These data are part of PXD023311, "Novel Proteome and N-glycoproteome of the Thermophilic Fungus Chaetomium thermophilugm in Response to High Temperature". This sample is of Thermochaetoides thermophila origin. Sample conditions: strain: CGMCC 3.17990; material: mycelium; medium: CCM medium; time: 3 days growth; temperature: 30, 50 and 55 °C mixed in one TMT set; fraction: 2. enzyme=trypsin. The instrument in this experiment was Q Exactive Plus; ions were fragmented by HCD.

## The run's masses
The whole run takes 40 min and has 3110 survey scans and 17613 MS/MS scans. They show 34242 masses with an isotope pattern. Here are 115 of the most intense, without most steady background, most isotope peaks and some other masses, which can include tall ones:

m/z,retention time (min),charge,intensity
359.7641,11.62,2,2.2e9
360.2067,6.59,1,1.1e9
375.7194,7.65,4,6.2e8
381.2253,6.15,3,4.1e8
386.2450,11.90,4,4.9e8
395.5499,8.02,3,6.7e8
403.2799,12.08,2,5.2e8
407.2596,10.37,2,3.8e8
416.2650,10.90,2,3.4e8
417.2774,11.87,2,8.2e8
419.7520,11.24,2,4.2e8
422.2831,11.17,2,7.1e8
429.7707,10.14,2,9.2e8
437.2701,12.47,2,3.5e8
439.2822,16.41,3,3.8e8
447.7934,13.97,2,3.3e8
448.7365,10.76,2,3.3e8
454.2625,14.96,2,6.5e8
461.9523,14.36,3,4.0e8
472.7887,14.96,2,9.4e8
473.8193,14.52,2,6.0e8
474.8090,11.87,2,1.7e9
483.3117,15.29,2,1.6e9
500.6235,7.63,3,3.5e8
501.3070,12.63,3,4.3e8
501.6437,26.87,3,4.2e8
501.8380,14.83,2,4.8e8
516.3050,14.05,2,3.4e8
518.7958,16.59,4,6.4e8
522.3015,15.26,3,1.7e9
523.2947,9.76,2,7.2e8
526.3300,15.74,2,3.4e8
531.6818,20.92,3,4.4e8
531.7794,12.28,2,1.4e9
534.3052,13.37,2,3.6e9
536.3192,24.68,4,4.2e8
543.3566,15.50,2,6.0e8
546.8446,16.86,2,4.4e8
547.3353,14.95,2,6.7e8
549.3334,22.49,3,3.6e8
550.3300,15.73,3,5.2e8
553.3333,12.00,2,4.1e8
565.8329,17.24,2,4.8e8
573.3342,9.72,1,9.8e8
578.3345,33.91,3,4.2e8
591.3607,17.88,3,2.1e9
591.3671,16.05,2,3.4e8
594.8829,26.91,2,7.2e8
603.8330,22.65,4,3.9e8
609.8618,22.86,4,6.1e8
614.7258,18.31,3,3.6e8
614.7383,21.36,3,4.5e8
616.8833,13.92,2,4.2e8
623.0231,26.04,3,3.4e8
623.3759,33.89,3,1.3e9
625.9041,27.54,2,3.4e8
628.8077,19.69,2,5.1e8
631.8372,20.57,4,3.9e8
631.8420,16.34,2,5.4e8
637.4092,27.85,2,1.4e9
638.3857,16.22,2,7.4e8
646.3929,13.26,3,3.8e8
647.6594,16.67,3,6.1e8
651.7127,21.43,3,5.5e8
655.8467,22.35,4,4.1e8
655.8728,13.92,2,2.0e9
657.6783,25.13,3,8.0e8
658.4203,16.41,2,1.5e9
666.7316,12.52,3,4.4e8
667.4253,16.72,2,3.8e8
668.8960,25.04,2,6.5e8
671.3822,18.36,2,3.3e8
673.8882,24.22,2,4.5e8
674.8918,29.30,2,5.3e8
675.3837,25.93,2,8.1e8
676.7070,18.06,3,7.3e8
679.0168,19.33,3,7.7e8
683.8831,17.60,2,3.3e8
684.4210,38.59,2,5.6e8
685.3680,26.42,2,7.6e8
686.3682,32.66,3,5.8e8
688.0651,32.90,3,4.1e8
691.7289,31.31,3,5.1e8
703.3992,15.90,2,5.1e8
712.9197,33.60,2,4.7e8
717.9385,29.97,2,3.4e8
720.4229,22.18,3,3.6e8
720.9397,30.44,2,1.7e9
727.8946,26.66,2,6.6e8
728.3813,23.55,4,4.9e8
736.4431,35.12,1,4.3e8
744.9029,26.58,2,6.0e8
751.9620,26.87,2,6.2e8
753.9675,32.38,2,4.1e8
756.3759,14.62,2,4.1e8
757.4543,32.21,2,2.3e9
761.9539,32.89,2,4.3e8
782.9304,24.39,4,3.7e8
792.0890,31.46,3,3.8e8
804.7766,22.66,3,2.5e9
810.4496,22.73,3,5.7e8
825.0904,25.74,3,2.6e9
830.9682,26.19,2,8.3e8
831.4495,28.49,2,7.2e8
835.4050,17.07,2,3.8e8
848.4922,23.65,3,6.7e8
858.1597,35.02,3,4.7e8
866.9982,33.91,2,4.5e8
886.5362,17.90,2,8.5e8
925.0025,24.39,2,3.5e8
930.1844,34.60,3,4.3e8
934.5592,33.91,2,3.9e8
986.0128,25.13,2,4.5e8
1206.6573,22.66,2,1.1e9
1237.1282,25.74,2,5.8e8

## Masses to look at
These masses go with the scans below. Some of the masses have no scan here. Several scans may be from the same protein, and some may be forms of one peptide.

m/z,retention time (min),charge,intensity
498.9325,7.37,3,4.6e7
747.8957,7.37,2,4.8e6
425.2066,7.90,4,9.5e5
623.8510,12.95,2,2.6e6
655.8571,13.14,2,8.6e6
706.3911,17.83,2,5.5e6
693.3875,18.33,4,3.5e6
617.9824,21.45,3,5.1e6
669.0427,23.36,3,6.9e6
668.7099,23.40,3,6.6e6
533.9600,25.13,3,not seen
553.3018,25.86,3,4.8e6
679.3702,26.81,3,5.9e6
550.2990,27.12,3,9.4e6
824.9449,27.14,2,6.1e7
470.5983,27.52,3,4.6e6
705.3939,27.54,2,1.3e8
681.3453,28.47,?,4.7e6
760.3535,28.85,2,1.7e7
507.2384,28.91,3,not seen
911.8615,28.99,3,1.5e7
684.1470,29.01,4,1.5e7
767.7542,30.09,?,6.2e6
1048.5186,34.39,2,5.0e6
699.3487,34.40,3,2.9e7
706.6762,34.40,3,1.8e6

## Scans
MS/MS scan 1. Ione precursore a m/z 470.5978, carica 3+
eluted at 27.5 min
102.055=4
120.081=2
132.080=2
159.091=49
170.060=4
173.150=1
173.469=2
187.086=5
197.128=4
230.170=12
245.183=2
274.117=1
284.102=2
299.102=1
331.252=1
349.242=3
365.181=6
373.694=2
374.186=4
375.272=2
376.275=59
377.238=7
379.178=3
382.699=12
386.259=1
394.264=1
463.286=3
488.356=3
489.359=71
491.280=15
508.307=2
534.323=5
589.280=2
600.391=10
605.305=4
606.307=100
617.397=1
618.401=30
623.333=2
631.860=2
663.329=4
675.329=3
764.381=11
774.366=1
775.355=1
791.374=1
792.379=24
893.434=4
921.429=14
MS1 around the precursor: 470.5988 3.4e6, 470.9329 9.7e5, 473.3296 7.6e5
Explained peaks:
- y1+, 376.275
- y2+, 489.359
- y2++, 245.183
- y3+, 618.401
- b1+, 377.238
- b2+, 491.280
- b3+, 606.307
- b4+, 792.379
- b5+, 921.429
- y3-H2O+, 600.391
- b3-NH3+, 589.280
- b4-NH3+, 775.355
- a1+, 349.242
- a2+, 463.286
- a5+, 893.434
- imm E, 102.055
- imm F, 120.081
- imm W, 159.091
- tag ion, 230.170
Putative IDs: {"(+229.16)-FNDWELK(+229.16)": "99%"}

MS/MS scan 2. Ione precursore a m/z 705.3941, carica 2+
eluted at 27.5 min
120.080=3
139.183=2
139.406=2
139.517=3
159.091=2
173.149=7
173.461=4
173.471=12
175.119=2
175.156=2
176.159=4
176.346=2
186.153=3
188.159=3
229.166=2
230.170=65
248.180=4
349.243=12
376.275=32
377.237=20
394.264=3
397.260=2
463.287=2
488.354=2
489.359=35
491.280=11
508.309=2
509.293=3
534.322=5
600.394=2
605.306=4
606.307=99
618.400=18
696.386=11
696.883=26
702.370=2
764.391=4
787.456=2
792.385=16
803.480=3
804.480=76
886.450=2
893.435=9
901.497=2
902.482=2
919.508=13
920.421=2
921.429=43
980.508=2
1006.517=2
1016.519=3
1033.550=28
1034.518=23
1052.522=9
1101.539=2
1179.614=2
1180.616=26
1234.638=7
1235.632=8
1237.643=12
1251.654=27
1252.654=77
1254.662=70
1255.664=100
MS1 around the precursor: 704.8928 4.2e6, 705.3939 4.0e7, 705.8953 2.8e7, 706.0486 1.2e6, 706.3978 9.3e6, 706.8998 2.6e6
Same neutral mass as scan 1, in a different charge state and at about the same time. Shared peaks include that scan's b1+, b2+, b3+, b4+, b5+, y1+, y2+ and y3+.
Explained peaks:
- y1+, 376.275
- y2+, 489.359
- y3+, 618.400
- y4+, 804.480
- y5+, 919.508
- y6+, 1033.550
- b1+, 377.237
- b2+, 491.280
- b3+, 606.307
- b4+, 792.385
- b5+, 921.429
- b6+, 1034.518
- y3-H2O+, 600.394
- y4-NH3+, 787.456
- y5-H2O+, 901.497
- y5-NH3+, 902.482
- a1+, 349.243
- a2+, 463.287
- a4+, 764.391
- a5+, 893.435
- a6+, 1006.517
- precursor-H2O++, 696.386
- precursor-NH3++, 696.883
- imm F, 120.080
- imm W, 159.091
- tag ion, 230.170
Putative IDs: {"(+229.16)-FNDWELK(+229.16)": "99%"}

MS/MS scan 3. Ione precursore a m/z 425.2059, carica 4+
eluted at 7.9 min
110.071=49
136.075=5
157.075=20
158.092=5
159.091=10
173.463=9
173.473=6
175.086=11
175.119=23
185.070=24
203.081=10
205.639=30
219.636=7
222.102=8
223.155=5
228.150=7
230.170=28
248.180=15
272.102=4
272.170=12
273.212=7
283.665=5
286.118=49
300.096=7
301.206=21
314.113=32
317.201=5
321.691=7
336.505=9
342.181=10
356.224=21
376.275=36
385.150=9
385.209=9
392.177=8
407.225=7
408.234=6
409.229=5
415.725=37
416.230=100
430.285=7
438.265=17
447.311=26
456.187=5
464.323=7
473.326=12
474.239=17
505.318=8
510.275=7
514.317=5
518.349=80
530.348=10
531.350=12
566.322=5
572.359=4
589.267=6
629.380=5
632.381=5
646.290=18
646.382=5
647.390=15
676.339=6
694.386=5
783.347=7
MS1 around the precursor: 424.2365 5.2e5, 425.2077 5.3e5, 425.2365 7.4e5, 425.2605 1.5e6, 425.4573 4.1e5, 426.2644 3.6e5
Explained peaks:
- y1+, 175.119
- y4+, 474.239
- y5+, 589.267
- y6+, 646.290
- y7+, 783.347
- y7++, 392.177
- b1+, 301.206
- b2+, 438.265
- b2++, 219.636
- b3+, 566.322
- b3++, 283.665
- y1-NH3+, 158.092
- a1+, 273.212
- imm H, 110.071
- imm Y, 136.075
- imm W, 159.091
- tag ion, 230.170
Putative IDs: {"(+229.16)-AHQYWHGDGQNR": "99%"}

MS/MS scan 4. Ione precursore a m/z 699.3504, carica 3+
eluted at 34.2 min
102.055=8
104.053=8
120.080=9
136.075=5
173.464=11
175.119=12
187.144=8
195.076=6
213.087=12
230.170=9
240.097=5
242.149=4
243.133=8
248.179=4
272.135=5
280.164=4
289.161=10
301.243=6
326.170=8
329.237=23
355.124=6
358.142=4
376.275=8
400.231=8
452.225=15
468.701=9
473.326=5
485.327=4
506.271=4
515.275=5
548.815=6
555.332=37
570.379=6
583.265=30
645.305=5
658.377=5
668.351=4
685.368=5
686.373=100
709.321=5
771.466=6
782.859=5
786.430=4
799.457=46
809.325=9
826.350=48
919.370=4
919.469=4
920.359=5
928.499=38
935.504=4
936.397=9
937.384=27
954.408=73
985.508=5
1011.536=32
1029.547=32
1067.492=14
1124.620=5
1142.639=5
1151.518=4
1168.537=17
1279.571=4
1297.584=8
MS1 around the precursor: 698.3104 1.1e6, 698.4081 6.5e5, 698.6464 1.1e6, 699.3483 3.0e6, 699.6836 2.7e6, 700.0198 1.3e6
Explained peaks:
- y1+, 175.119
- y2+, 289.161
- y3+, 452.225
- y4+, 583.265
- y6+, 826.350
- y7+, 954.408
- y8+, 1067.492
- y9+, 1168.537
- y10+, 1297.584
- b1+, 329.237
- b3+, 555.332
- b4+, 686.373
- b5+, 799.457
- b6+, 928.499
- b7+, 1029.547
- b8+, 1142.639
- y2-NH3+, 272.135
- y6-NH3+, 809.325
- y7-H2O+, 936.397
- y7-NH3+, 937.384
- y7-H2O++, 468.701
- y9-NH3+, 1151.518
- y10-H2O+, 1279.571
- b7-H2O+, 1011.536
- b8-H2O+, 1124.620
- a1+, 301.243
- a4+, 658.377
- a5+, 771.466
- int IQ, 242.149
- int LE, 243.133
- int PEM, 358.142
- imm E, 102.055
- imm M, 104.053
- imm Y, 136.075
- tag ion, 230.170
Putative IDs: {"(+229.16)-VPEMLETIQQDMYNR": "99%"}

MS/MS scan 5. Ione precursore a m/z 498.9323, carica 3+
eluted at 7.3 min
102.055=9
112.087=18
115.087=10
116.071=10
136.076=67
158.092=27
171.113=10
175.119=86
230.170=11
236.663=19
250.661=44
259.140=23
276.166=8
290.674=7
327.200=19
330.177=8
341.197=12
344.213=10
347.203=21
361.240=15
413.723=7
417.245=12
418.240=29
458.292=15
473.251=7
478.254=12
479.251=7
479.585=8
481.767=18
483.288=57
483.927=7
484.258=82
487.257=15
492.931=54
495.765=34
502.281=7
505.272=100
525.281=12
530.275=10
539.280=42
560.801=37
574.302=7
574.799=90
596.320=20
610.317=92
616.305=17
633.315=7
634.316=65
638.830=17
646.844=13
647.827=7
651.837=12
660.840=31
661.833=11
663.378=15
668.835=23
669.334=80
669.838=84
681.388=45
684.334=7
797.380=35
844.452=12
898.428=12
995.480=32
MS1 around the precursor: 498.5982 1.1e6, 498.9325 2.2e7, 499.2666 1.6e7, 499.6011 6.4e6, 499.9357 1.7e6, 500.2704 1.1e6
Explained peaks:
- y1+, 175.119
- y2+, 276.166
- y3+, 347.203
- y4+, 418.240
- y5+, 505.272
- y6+, 634.316
- y7+, 797.380
- y8+, 898.428
- y9+, 995.480
- b1+, 344.213
- b2++, 250.661
- b6++, 495.765
- b7++, 539.280
- b8++, 574.799
- b9++, 610.317
- b10++, 660.840
- y1-NH3+, 158.092
- y2-NH3+, 259.140
- y3-NH3+, 330.177
- y5-H2O+, 487.257
- y6-H2O+, 616.305
- b2-NH3+, 483.288
- b3-NH3++, 290.674
- b4-NH3+, 681.388
- b4-NH3++, 341.197
- b5-NH3+, 844.452
- b7-H2O++, 530.275
- b10-H2O++, 651.837
- precursor-H2O+++, 492.931
- imm E, 102.055
- imm R-NH3, 112.087
- imm Y, 136.076
- tag ion, 230.170
Putative IDs: {"(+229.16)-NRPTYESAATR": "99%"}

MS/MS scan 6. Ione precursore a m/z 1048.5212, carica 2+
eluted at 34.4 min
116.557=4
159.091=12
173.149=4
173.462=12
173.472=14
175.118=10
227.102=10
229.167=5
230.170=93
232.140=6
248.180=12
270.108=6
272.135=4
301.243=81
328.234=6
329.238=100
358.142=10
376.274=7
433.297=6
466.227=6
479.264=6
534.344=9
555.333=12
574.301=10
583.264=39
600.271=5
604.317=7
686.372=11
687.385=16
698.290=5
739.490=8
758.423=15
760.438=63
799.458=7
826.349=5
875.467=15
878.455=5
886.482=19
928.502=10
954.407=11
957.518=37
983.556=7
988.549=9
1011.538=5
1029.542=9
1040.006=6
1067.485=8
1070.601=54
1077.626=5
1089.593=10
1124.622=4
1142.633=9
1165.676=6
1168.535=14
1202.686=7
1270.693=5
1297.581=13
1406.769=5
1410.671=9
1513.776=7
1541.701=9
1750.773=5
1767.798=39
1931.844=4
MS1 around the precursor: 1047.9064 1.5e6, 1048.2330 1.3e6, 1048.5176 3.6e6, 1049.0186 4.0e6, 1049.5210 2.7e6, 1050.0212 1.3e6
The same neutral mass as scan 4, at another charge and at about the same time. Shared peaks include scan 4's b8+, y1+, y4+, y6+, y7+, y8+, y9+ and y10+.
Explained peaks:
- y1+, 175.118
- y4+, 583.264
- y5+, 698.290
- y6+, 826.349
- y7+, 954.407
- y8+, 1067.485
- y9+, 1168.535
- y10+, 1297.581
- y11+, 1410.671
- y12+, 1541.701
- y14+, 1767.798
- b1+, 329.238
- b3+, 555.333
- b4+, 686.372
- b5+, 799.458
- b6+, 928.502
- b7+, 1029.542
- b8+, 1142.633
- b9+, 1270.693
- b11+, 1513.776
- y2-NH3+, 272.135
- y14-NH3+, 1750.773
- b7-H2O+, 1011.538
- b8-H2O+, 1124.622
- a1+, 301.243
- precursor-NH3++, 1040.006
- int PE, 227.102
- int PEM, 358.142
- int PEMLE, 600.271
- tag ion, 230.170
Putative IDs: {"(+229.16)-VPEMLETIQQDMYNR": "99%"}

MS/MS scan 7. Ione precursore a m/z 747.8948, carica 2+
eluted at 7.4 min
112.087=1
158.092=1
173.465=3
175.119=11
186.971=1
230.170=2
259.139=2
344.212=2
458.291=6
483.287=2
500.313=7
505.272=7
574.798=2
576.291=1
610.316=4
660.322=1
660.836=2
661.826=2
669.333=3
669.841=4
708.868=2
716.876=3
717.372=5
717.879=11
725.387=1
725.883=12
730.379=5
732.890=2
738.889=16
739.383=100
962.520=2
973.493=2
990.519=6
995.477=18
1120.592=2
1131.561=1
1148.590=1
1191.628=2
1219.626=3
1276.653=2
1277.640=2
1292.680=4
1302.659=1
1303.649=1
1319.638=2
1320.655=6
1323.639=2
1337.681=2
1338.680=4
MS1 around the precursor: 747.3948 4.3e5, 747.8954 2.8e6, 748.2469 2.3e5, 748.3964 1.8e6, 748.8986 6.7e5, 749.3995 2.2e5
Same neutral mass as scan 5, at another charge and at about the same time. Recurring here: scan 5's b1+, b8++, b9++, b10++, y1+, y5+ and y9+.
Explained peaks:
- y1+, 175.119
- y5+, 505.272
- y9+, 995.477
- y10++, 576.291
- b1+, 344.212
- b2+, 500.313
- b6+, 990.519
- b8+, 1148.590
- b8++, 574.798
- b9+, 1219.626
- b9++, 610.316
- b10++, 660.836
- y1-NH3+, 158.092
- y2-NH3+, 259.139
- b2-NH3+, 483.287
- b6-NH3+, 973.493
- b8-NH3+, 1131.561
- b10-H2O+, 1302.659
- b10-NH3+, 1303.649
- a6+, 962.520
- a8+, 1120.592
- a9+, 1191.628
- precursor-H2O++, 738.889
- precursor-NH3++, 739.383
- imm R-NH3, 112.087
- tag ion, 230.170
Putative IDs: {"(+229.16)-NRPTYESAATR": "99%"}

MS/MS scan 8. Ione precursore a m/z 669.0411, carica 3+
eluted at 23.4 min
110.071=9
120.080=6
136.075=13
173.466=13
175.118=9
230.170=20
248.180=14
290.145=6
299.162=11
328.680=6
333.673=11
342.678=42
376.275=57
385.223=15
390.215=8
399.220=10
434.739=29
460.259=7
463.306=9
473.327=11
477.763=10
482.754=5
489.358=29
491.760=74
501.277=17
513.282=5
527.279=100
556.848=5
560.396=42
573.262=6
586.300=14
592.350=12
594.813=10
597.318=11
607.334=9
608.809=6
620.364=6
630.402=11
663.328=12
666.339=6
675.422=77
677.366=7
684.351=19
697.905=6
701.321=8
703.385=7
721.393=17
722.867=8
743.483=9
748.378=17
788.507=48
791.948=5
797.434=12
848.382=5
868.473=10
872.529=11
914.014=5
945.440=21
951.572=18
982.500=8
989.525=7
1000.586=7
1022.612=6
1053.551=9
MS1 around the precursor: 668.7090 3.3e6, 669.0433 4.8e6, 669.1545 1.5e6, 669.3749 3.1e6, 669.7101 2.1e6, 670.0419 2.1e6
Explained peaks:
- y1+, 376.275
- y2+, 489.358
- y3+, 560.396
- y4+, 675.422
- y5+, 788.507
- y6+, 951.572
- y7+, 1022.612
- b2+, 460.259
- b3+, 597.318
- b3++, 299.162
- b4+, 684.351
- b4++, 342.678
- b5+, 797.434
- b5++, 399.220
- b6+, 868.473
- b6++, 434.739
- b7++, 491.760
- b8+, 1053.551
- b8++, 527.279
- b9++, 608.809
- b11++, 722.867
- b4-H2O+, 666.339
- b4-H2O++, 333.673
- b5-H2O++, 390.215
- b7-H2O++, 482.754
- imm H, 110.071
- imm Y, 136.075
- tag ion, 230.170
Putative IDs: {"(+229.16)-TEHSIANAYIDAIK(+229.16) as its M+1 isotope": "99%"}

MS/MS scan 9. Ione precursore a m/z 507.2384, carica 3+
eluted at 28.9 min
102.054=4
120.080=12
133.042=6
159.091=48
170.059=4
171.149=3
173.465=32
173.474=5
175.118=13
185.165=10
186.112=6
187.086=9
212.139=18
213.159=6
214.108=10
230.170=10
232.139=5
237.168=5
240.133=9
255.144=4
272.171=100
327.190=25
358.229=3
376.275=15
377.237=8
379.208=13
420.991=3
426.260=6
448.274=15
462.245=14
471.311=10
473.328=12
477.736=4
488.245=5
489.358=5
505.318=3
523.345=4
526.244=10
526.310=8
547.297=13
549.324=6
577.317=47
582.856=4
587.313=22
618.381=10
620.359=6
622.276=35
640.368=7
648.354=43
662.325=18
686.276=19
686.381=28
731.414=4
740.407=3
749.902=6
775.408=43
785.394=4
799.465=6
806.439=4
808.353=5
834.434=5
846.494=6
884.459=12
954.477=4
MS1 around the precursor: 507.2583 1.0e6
Explained peaks:
- y1+, 175.118
- y2+, 232.139
- y3+, 379.208
- y4+, 526.244
- y5+, 686.276
- b1+, 377.237
- b2+, 448.274
- b3+, 577.317
- b4+, 648.354
- b5+, 834.434
- y4-CH4SO+, 462.245
- y5-CH4SO+, 622.276
- y6-CH4SO+, 808.353
- a3+, 549.324
- a4+, 620.359
- a5+, 806.439
- imm E, 102.054
- imm F, 120.080
- imm C(cam), 133.042
- imm W, 159.091
- tag ion, 230.170
Putative IDs: {"(+229.16)-FAEAWC(+57.02)M(+15.99)FGR": "99%"}

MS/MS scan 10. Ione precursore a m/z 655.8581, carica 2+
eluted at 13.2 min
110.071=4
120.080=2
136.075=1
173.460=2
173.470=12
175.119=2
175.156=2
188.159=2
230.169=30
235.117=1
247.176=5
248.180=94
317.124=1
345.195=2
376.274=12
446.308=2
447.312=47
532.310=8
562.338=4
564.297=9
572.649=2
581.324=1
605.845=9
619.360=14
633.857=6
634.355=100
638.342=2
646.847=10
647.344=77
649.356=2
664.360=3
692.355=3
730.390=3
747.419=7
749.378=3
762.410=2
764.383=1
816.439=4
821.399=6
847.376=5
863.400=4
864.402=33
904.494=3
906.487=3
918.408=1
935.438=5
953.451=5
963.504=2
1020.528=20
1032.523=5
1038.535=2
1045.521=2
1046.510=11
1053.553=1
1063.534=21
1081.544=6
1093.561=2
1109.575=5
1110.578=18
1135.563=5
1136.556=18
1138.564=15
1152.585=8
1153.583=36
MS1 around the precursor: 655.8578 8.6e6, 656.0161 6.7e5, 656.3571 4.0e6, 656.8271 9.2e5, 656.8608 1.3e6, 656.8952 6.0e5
Explained peaks: none made
Putative IDs: not identified

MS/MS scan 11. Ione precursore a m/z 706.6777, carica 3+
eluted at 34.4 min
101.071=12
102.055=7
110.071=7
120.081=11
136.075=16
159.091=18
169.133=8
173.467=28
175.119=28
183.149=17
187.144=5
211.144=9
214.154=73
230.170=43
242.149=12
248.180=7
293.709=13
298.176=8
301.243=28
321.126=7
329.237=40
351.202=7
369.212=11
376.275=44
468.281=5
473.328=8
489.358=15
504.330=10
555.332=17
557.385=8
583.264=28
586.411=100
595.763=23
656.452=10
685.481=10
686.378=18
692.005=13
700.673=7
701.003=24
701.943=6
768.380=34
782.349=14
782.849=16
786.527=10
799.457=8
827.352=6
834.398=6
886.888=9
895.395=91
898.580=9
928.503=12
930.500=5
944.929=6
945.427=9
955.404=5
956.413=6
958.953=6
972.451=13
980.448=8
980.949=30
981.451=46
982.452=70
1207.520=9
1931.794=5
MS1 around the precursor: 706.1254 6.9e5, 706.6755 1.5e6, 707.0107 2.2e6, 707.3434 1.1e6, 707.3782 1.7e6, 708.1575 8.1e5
Against scan 4, the neutral mass is about 21.98 Da heavier. Shared peaks include scan 4's b1+, b3+, b4+, b5+, b6+, y1+ and y4+.
Explained peaks:
- y1+, 175.119
- y4+, 583.264
- y9++, 595.763
- y12++, 782.349
- y14++, 895.395
- b1+, 329.237
- b3+, 555.332
- b4+, 686.378
- b5+, 799.457
- b6+, 928.503
- y14-NH3++, 886.888
- a1+, 301.243
- precursor-H2O+++, 700.673
- precursor-NH3+++, 701.003
- imm Q, 101.071
- imm E, 102.055
- imm Y, 136.075
- tag ion, 230.170
- y12++ isotope, 782.849
Putative IDs: {"(+229.16)-VPEMLETIQQDMYNR with a sodium ion in place of a proton (+21.982 Da) (unlocalised)": "90%"}

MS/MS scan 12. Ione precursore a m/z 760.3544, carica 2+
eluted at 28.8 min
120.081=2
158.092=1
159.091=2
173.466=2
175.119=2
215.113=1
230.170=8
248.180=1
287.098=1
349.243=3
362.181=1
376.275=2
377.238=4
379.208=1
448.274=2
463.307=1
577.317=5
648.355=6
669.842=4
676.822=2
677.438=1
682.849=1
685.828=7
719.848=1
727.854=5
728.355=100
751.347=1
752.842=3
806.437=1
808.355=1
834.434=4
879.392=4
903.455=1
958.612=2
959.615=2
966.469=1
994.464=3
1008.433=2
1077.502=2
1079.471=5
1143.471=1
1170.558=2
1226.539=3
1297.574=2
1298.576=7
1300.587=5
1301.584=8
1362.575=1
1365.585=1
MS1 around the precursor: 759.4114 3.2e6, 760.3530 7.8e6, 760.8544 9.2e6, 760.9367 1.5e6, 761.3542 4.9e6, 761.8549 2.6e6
Same neutral mass as scan 9, at another charge and at about the same time. The peaks in common include scan 9's b1+, b2+, b3+, b4+, b5+, y1+ and y3+.
Explained peaks:
- y1+, 175.119
- y3+, 379.208
- y9+, 1143.471
- b1+, 377.238
- b2+, 448.274
- b3+, 577.317
- b4+, 648.355
- b5+, 834.434
- b6+, 994.464
- y1-NH3+, 158.092
- y2-NH3+, 215.113
- y3-NH3+, 362.181
- y6-CH4SO+, 808.355
- y7-CH4SO+, 879.392
- y8-CH4SO+, 1008.433
- y9-CH4SO+, 1079.471
- b7-CH4SO+, 1077.502
- a1+, 349.243
- a5+, 806.437
- a6+, 966.469
- precursor-CH4SO++, 728.355
- precursor-H2O++, 751.347
- imm F, 120.081
- imm W, 159.091
- tag ion, 230.170
Putative IDs: {"(+229.16)-FAEAWC(+57.02)M(+15.99)FGR": "99%"}

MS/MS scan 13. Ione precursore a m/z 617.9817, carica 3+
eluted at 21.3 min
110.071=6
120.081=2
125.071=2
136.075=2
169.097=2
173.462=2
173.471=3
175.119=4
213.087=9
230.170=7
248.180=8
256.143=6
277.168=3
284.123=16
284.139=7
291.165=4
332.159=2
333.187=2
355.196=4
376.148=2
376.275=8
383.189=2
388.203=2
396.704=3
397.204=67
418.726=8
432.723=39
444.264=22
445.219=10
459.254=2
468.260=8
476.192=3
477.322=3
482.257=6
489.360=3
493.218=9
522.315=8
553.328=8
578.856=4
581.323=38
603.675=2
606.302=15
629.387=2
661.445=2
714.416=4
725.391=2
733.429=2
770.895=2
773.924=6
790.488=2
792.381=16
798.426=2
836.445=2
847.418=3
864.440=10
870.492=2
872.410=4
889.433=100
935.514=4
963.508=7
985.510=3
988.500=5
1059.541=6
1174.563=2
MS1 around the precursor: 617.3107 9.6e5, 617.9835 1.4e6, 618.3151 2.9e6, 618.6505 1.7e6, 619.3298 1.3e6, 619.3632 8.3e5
Explained peaks:
- y1+, 175.119
- y3+, 333.187
- y4+, 493.218
- y5+, 606.302
- y6+, 792.381
- y7+, 889.433
- y7++, 445.219
- y8+, 988.500
- y9+, 1059.541
- y10+, 1174.563
- b2+, 444.264
- b3+, 581.323
- b3++, 291.165
- b5++, 397.204
- b6+, 864.440
- b6++, 432.723
- b7+, 963.508
- b7++, 482.257
- y4-NH3+, 476.192
- y7-NH3+, 872.410
- b5-H2O++, 388.203
- a3+, 553.328
- a6+, 836.445
- a7+, 935.514
- int PD, 213.087
- int PW-CO, 256.143
- int PDA, 284.123
- int PW, 284.139
- int PDAV, 383.189
- imm H, 110.071
- tag ion, 230.170
Putative IDs: {"(+229.16)-VDHPDAVPWIC(+57.02)GTR": "99%"}

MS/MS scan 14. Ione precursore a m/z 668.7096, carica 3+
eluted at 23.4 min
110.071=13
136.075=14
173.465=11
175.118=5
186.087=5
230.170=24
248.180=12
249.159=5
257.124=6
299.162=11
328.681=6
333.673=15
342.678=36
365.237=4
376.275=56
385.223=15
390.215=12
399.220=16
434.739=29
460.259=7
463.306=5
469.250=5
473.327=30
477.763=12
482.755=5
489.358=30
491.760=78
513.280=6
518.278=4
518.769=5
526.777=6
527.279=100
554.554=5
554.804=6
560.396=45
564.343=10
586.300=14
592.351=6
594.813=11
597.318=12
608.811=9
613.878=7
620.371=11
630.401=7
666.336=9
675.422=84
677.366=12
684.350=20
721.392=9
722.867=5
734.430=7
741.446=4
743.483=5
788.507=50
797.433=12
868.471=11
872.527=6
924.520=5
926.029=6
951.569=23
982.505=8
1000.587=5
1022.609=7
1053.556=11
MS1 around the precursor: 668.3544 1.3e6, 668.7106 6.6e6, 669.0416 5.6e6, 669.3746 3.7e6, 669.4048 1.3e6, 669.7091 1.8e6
Explained peaks:
- y1+, 376.275
- y2+, 489.358
- y3+, 560.396
- y4+, 675.422
- y5+, 788.507
- y6+, 951.569
- y7+, 1022.609
- b2+, 460.259
- b3+, 597.318
- b3++, 299.162
- b4+, 684.350
- b4++, 342.678
- b5+, 797.433
- b5++, 399.220
- b6+, 868.471
- b6++, 434.739
- b7+, 982.505
- b7++, 491.760
- b8+, 1053.556
- b8++, 527.279
- b9++, 608.811
- b11++, 722.867
- b4-H2O+, 666.336
- b4-H2O++, 333.673
- b5-H2O++, 390.215
- b7-H2O++, 482.755
- b8-H2O++, 518.278
- b8-NH3++, 518.769
- int AN, 186.087
- int ANA, 257.124
- imm H, 110.071
- imm Y, 136.075
- tag ion, 230.170
Putative IDs: {"(+229.16)-TEHSIANAYIDAIK(+229.16)": "99%"}

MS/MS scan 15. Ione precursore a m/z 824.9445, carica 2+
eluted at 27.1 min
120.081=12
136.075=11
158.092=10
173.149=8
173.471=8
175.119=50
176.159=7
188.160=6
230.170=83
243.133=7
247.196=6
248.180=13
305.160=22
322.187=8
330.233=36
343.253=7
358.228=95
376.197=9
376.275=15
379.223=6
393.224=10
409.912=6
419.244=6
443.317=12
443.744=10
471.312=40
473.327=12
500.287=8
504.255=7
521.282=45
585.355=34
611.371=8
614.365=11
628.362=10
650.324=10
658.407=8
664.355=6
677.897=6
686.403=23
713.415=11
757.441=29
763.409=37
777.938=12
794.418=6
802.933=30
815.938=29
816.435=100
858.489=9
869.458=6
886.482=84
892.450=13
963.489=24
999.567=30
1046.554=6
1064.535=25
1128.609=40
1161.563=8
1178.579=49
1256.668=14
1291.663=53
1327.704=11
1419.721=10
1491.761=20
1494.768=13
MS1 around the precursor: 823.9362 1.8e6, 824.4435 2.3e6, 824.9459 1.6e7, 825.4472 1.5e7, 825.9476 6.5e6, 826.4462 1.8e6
Explained peaks:
- y1+, 175.119
- y2+, 322.187
- y3+, 393.224
- y4+, 521.282
- y5+, 650.324
- y6+, 763.409
- y7+, 892.450
- y8+, 963.489
- y9+, 1064.535
- y10+, 1178.579
- y11+, 1291.663
- b1+, 358.228
- b2+, 471.312
- b3+, 585.355
- b4+, 686.403
- b5+, 757.441
- b6+, 886.482
- b7+, 999.567
- b8+, 1128.609
- b9+, 1256.668
- b10+, 1327.704
- y1-NH3+, 158.092
- y2-NH3+, 305.160
- y3-NH3+, 376.197
- y4-NH3+, 504.255
- y10-NH3+, 1161.563
- b6-NH3+, 869.458
- a1+, 330.233
- a2+, 443.317
- a4+, 658.407
- a6+, 858.489
- precursor-H2O++, 815.938
- precursor-NH3++, 816.435
- int EL, 243.133
- imm F, 120.081
- tag ion, 230.170
Putative IDs: {"(+229.16)-QLNTAELEQAFR": "99%"}

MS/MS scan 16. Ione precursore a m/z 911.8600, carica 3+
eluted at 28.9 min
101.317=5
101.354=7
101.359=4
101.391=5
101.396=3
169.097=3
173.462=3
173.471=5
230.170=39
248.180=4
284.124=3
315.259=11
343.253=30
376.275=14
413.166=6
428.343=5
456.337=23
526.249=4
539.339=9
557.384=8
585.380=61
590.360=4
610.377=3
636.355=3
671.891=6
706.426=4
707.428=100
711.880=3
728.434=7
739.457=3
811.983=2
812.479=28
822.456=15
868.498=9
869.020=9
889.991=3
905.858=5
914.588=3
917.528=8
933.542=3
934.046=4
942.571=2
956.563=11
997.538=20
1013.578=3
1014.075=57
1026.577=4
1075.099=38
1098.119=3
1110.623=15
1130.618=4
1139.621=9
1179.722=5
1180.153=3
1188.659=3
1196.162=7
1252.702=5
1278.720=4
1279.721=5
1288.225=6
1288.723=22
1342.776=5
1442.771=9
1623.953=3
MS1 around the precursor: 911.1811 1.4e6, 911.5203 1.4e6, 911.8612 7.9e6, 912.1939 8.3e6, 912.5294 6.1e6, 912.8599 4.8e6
Explained peaks:
- y1+, 376.275
- y2+, 539.339
- y3+, 610.377
- y4+, 707.428
- y5+, 822.456
- y6+, 1179.722
- y6++, 590.360
- y7+, 1342.776
- y7++, 671.891
- y8++, 728.434
- y10+, 1623.953
- y10++, 812.479
- y11++, 869.020
- y12++, 933.542
- y14++, 1026.577
- y15++, 1075.099
- y16++, 1139.621
- y17++, 1196.162
- b1+, 343.253
- b2+, 456.337
- b3+, 585.380
- b5+, 739.457
- b6+, 868.498
- b7+, 997.538
- b8+, 1110.623
- b10+, 1278.720
- b13++, 956.563
- b14++, 1014.075
- b16++, 1098.119
- y16-H2O++, 1130.618
- a1+, 315.259
- a2+, 428.343
- a3+, 557.384
- precursor-H2O+++, 905.858
- int PA, 169.097
- int EPG, 284.124
- int EPGE, 413.166
- int PGEEL, 526.249
- int YK(+229.16)D, 636.355
- int PALYK(+229.16)D, 917.528
- tag ion, 230.170
- y12++ isotope, 934.046
- b10+ isotope, 1279.721
Putative IDs: {"(+229.16)-LIEPGEELPALYK(+229.16)DPAYK(+229.16)": "99%"}

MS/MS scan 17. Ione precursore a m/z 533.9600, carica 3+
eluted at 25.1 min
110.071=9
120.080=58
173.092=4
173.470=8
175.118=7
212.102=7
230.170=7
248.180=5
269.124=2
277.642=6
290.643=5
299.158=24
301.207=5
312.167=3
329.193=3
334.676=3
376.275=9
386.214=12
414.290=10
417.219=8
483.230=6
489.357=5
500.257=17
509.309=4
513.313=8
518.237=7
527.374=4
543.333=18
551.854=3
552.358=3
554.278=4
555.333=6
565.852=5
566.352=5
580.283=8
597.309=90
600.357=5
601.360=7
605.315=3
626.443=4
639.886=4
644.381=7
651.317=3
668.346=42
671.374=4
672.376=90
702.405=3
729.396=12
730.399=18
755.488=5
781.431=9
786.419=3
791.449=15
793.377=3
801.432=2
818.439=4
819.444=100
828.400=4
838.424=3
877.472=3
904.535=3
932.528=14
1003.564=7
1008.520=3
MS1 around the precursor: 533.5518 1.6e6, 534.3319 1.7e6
Explained peaks:
- y1+, 175.118
- y3+, 329.193
- y4+, 386.214
- y5+, 500.257
- y6+, 597.309
- y6++, 299.158
- y7+, 668.346
- y7++, 334.676
- y8+, 781.431
- b1+, 301.207
- b2+, 414.290
- b3+, 543.333
- b4+, 672.376
- b5+, 819.444
- b6+, 932.528
- b7+, 1003.564
- y3-NH3+, 312.167
- y5-NH3+, 483.230
- y6-NH3+, 580.283
- y6-NH3++, 290.643
- y7-NH3+, 651.317
- b5-H2O+, 801.432
- a4+, 644.381
- a5+, 791.449
- a6+, 904.535
- int PN, 212.102
- int PNG, 269.124
- imm F, 120.080
- tag ion, 230.170
Putative IDs: {"(+229.16)-AIEEFIAPNGPGR": "99%"}

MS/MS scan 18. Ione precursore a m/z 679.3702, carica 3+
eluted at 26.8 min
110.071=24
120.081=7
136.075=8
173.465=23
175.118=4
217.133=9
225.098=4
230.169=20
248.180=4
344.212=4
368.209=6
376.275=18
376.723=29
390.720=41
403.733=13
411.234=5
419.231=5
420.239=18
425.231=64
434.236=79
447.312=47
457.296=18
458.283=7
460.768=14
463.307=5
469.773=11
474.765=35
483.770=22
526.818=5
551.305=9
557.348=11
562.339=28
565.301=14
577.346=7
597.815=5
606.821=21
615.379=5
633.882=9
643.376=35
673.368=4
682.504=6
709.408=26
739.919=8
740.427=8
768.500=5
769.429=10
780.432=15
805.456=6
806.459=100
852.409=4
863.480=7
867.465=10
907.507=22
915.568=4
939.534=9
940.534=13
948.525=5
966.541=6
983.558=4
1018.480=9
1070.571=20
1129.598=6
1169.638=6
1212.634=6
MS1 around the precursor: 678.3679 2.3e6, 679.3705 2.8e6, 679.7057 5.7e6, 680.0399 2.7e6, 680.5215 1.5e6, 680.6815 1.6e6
Explained peaks:
- y1+, 376.275
- y2+, 447.312
- y3+, 562.339
- y4+, 709.408
- y5+, 806.459
- y5++, 403.733
- y6+, 907.507
- y7+, 1070.571
- y8+, 1169.638
- b1+, 344.212
- b2+, 457.296
- b3+, 643.376
- b4+, 780.432
- b4++, 390.720
- b5+, 867.465
- b5++, 434.236
- b6+, 966.541
- b6++, 483.770
- b7+, 1129.598
- b7++, 565.301
- b5-H2O++, 425.231
- b6-H2O+, 948.525
- b6-H2O++, 474.765
- b8-H2O+, 1212.634
- b8-H2O++, 606.821
- a3+, 615.379
- precursor-H2O+++, 673.368
- int HS, 225.098
- imm H, 110.071
- imm F, 120.081
- imm Y, 136.075
- tag ion, 230.169
Putative IDs: {"(+229.16)-NLWHSVYTPFDAK(+229.16)": "99%"}

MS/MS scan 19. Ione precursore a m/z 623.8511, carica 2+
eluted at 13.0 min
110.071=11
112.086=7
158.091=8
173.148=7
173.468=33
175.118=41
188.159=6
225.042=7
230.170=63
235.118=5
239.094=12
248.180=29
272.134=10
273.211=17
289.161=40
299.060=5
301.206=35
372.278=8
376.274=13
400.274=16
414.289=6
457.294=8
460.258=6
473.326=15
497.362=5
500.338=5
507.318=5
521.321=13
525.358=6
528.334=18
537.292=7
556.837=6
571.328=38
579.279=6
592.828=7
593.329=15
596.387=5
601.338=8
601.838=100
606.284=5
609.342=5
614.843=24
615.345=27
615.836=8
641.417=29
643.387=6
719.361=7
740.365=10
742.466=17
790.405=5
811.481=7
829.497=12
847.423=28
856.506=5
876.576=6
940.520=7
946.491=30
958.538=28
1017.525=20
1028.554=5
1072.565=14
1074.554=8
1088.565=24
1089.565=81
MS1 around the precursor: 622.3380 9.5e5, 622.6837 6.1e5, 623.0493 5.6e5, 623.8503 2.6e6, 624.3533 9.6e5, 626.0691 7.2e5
Explained peaks:
- y1+, 175.118
- y2+, 289.161
- y5+, 606.284
- y6+, 719.361
- y7+, 790.405
- y8+, 847.423
- y9+, 946.491
- b1+, 301.206
- b2+, 400.274
- b3+, 457.294
- b4+, 528.334
- b5+, 641.417
- b6+, 742.466
- b7+, 829.497
- b8+, 958.538
- y1-NH3+, 158.091
- y2-NH3+, 272.134
- b7-H2O+, 811.481
- b8-H2O+, 940.520
- a1+, 273.211
- a2+, 372.278
- a4+, 500.338
- precursor-H2O++, 614.843
- imm R-NH3, 112.086
- tag ion, 230.170
- precursor-H2O++ isotope, 615.345
Putative IDs: {"(+229.16)-AVGALTSENR": "99%"}

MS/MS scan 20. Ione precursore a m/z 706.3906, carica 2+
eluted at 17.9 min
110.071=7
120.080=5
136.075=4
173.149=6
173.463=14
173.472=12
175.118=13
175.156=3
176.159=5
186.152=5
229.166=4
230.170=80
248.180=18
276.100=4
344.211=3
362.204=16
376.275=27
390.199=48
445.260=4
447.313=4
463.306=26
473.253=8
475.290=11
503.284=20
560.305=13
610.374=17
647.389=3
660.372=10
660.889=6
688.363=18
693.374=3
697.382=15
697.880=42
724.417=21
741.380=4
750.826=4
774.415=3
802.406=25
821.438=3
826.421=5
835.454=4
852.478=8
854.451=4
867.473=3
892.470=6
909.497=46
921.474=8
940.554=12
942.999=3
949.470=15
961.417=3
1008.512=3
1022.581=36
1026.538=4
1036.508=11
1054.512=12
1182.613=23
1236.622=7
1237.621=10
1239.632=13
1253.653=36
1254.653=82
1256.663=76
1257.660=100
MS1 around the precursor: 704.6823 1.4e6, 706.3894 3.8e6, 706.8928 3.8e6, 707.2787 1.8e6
Explained peaks:
- y1+, 376.275
- y2+, 463.306
- y3+, 610.374
- y4+, 724.417
- y5+, 852.478
- y6+, 909.497
- y7+, 1022.581
- b1+, 390.199
- b2+, 503.284
- b3+, 560.305
- b4+, 688.363
- b5+, 802.406
- b6+, 949.470
- b7+, 1036.508
- y5-NH3+, 835.454
- y6-NH3+, 892.470
- a1+, 362.204
- a2+, 475.290
- a4+, 660.372
- a5+, 774.415
- a6+, 921.474
- a7+, 1008.512
- precursor-H2O++, 697.382
- precursor-NH3++, 697.880
- imm F, 120.080
- tag ion, 230.170
Putative IDs: {"(+229.16)-C(+57.02)LGQNFSK(+229.16)": "99%"}

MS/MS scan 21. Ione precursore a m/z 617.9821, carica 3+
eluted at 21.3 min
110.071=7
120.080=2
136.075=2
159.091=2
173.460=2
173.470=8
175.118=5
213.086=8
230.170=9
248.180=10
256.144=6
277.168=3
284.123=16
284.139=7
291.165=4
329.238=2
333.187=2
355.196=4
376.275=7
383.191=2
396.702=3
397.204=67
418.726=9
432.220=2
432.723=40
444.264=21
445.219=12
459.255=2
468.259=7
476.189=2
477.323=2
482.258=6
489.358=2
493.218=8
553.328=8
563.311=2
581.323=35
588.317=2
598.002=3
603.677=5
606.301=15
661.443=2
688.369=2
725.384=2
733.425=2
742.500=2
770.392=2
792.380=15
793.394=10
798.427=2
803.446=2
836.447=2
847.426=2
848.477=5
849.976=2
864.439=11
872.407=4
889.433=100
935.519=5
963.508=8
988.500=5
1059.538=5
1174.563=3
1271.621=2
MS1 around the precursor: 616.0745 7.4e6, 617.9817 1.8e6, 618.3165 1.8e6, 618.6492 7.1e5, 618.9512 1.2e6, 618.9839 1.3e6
The same precursor as scan 13 and at about the same time. Shared peaks include that scan's y4+, y5+, y6+, y7+, y7++, y8+, y9+ and y10+.
Explained peaks:
- y1+, 175.118
- y3+, 333.187
- y4+, 493.218
- y5+, 606.301
- y6+, 792.380
- y7+, 889.433
- y7++, 445.219
- y8+, 988.500
- y9+, 1059.538
- y10+, 1174.563
- y11+, 1271.621
- b1+, 329.238
- b2+, 444.264
- b3+, 581.323
- b3++, 291.165
- b5++, 397.204
- b6+, 864.439
- b6++, 432.723
- b7+, 963.508
- b7++, 482.258
- y4-NH3+, 476.189
- y7-NH3+, 872.407
- b3-H2O+, 563.311
- a3+, 553.328
- a6+, 836.447
- a7+, 935.519
- int PD, 213.086
- int PW-CO, 256.144
- int PDA, 284.123
- int PW, 284.139
- int PDAV, 383.191
- imm H, 110.071
- imm W, 159.091
- tag ion, 230.170
Putative IDs: {"(+229.16)-VDHPDAVPWIC(+57.02)GTR": "99%"}

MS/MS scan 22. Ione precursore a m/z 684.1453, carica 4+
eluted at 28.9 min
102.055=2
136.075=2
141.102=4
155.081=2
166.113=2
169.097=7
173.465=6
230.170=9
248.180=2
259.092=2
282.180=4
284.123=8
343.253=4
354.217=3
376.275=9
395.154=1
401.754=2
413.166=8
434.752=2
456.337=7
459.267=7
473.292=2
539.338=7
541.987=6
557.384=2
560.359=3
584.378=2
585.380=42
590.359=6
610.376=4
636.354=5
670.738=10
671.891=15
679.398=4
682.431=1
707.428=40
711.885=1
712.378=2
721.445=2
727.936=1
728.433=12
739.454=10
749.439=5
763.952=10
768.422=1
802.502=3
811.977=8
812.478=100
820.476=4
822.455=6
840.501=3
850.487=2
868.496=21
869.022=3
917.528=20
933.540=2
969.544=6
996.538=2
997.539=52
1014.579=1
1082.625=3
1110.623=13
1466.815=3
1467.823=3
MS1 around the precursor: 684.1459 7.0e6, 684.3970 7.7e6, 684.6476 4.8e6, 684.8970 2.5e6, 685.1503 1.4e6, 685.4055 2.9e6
Same neutral mass as scan 16, at another charge and at about the same time. Recurring here: scan 16's y4+, y5+, y6++, y7++, y8++, y10++, y11++ and y12++.
Explained peaks:
- y1+, 376.275
- y2+, 539.338
- y3+, 610.376
- y4+, 707.428
- y4++, 354.217
- y5+, 822.455
- y6++, 590.359
- y7++, 671.891
- y8++, 728.433
- y9++, 763.952
- y10++, 812.478
- y10+++, 541.987
- y11++, 869.022
- y12++, 933.540
- b1+, 343.253
- b2+, 456.337
- b3+, 585.380
- b4+, 682.431
- b5+, 739.454
- b6+, 868.496
- b7+, 997.539
- b8+, 1110.623
- b5-H2O+, 721.445
- b6-H2O+, 850.487
- a3+, 557.384
- a6+, 840.501
- a7+, 969.544
- a8+, 1082.625
- int PA-CO, 141.102
- int PG, 155.081
- int PA, 169.097
- int EE, 259.092
- int LPA, 282.180
- int EPG, 284.123
- int EPGE, 413.166
- int K(+229.16)D, 473.292
- int YK(+229.16)D, 636.354
- int LYK(+229.16)D, 749.439
- int PALYK(+229.16), 802.502
- int PALYK(+229.16)D, 917.528
- imm E, 102.055
- imm Y, 136.075
- tag ion, 230.170
Putative IDs: {"(+229.16)-LIEPGEELPALYK(+229.16)DPAYK(+229.16)": "99%"}

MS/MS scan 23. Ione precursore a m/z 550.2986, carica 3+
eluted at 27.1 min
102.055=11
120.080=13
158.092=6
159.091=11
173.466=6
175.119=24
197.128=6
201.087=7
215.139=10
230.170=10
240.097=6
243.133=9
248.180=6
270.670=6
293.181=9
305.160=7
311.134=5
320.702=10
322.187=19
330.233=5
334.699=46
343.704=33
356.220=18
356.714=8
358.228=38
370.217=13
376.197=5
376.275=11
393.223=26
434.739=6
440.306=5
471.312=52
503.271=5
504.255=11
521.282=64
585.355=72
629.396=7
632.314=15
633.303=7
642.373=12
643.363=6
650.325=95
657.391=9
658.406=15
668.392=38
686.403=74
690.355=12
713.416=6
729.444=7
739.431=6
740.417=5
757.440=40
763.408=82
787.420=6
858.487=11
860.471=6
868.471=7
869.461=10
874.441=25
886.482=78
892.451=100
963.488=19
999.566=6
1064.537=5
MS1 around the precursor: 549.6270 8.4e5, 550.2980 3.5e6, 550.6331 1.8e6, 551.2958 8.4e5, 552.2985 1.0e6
Same neutral mass as scan 15, at another charge and at about the same time. Recurring here: scan 15's y2+, y3+, y4+, y5+, y6+, y7+, y8+ and y9+.
Explained peaks:
- y1+, 175.119
- y2+, 322.187
- y3+, 393.223
- y4+, 521.282
- y5+, 650.325
- y6+, 763.408
- y7+, 892.451
- y8+, 963.488
- y9+, 1064.537
- b1+, 358.228
- b2+, 471.312
- b3+, 585.355
- b4+, 686.403
- b5+, 757.440
- b6+, 886.482
- b7+, 999.566
- y1-NH3+, 158.092
- y2-NH3+, 305.160
- y3-NH3+, 376.197
- y4-H2O+, 503.271
- y4-NH3+, 504.255
- y5-H2O+, 632.314
- y5-NH3+, 633.303
- y7-H2O+, 874.441
- b4-H2O+, 668.392
- b5-H2O+, 739.431
- b5-NH3+, 740.417
- b6-H2O+, 868.471
- b6-NH3+, 869.461
- a1+, 330.233
- a4+, 658.406
- a5+, 729.444
- a6+, 858.487
- int AE, 201.087
- int EL-CO, 215.139
- int EL, 243.133
- imm E, 102.055
- imm F, 120.080
- tag ion, 230.170
Putative IDs: {"(+229.16)-QLNTAELEQAFR": "99%"}

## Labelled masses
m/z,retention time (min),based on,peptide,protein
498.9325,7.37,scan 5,(+229.16)-NRPTYESAATR,"Carnitine O-acetyltransferase, mitochondrial (G0S646)"
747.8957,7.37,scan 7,(+229.16)-NRPTYESAATR,"Carnitine O-acetyltransferase, mitochondrial (G0S646)"
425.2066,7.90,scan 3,(+229.16)-AHQYWHGDGQNR,"Carnitine O-acetyltransferase, mitochondrial (G0S646)"
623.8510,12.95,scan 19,(+229.16)-AVGALTSENR,"Carnitine O-acetyltransferase, mitochondrial (G0S646)"
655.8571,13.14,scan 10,unassigned,-
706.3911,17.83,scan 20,(+229.16)-C(+57.02)LGQNFSK(+229.16),proline--tRNA ligase (G0S7A3)
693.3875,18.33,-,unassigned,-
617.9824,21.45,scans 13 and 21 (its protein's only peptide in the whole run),(+229.16)-VDHPDAVPWIC(+57.02)GTR,DUF833 domain-containing protein (G0S968) (rests on one peptide)
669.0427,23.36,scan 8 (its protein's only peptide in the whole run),(+229.16)-TEHSIANAYIDAIK(+229.16) as its M+1 isotope,Phospholipase (G0S8L2) (rests on one peptide)
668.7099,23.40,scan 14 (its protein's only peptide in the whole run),(+229.16)-TEHSIANAYIDAIK(+229.16),Phospholipase (G0S8L2) (rests on one peptide)
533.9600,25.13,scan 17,(+229.16)-AIEEFIAPNGPGR,"Carnitine O-acetyltransferase, mitochondrial (G0S646)"
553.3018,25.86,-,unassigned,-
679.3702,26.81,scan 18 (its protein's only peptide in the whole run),(+229.16)-NLWHSVYTPFDAK(+229.16),"Dol-P-Man:Man(5)GlcNAc(2)-PP-Dol alpha-1,3-mannosyltransferase (G0S2L8) (rests on one peptide)"
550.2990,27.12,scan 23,(+229.16)-QLNTAELEQAFR,"Carnitine O-acetyltransferase, mitochondrial (G0S646)"
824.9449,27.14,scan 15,(+229.16)-QLNTAELEQAFR,"Carnitine O-acetyltransferase, mitochondrial (G0S646)"
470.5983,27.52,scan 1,(+229.16)-FNDWELK(+229.16),proline--tRNA ligase (G0S7A3)
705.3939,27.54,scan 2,(+229.16)-FNDWELK(+229.16),proline--tRNA ligase (G0S7A3)
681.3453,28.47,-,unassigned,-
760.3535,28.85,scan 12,(+229.16)-FAEAWC(+57.02)M(+15.99)FGR,proline--tRNA ligase (G0S7A3)
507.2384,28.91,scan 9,(+229.16)-FAEAWC(+57.02)M(+15.99)FGR,proline--tRNA ligase (G0S7A3)
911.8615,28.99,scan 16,(+229.16)-LIEPGEELPALYK(+229.16)DPAYK(+229.16),"Carnitine O-acetyltransferase, mitochondrial (G0S646)"
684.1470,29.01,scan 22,(+229.16)-LIEPGEELPALYK(+229.16)DPAYK(+229.16),"Carnitine O-acetyltransferase, mitochondrial (G0S646)"
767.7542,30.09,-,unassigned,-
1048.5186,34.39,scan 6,(+229.16)-VPEMLETIQQDMYNR,proline--tRNA ligase (G0S7A3)
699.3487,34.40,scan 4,(+229.16)-VPEMLETIQQDMYNR,proline--tRNA ligase (G0S7A3)
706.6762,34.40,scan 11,(+229.16)-VPEMLETIQQDMYNR + a sodium ion in place of a proton (+21.982 Da) (site open),proline--tRNA ligase (G0S7A3)

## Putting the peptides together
- Scans 1, 2, 4, 6, 9, 11, 12 and 20: 4 peptides of proline--tRNA ligase (CTHT_0036140, G0S7A3, Chaetomium thermophilum). These scans cover residues 268-275, 380-386, 426-440 and 535-544 of its 546 residues.
- Scans 3, 5, 7, 15, 16, 17, 19, 22 and 23: 6 peptides of Carnitine O-acetyltransferase, mitochondrial (CTHT_0034140, G0S646, Chaetomium thermophilum). These scans cover residues 66-78, 217-228, 240-249, 294-305, 435-445 and 513-530 of its 611 residues.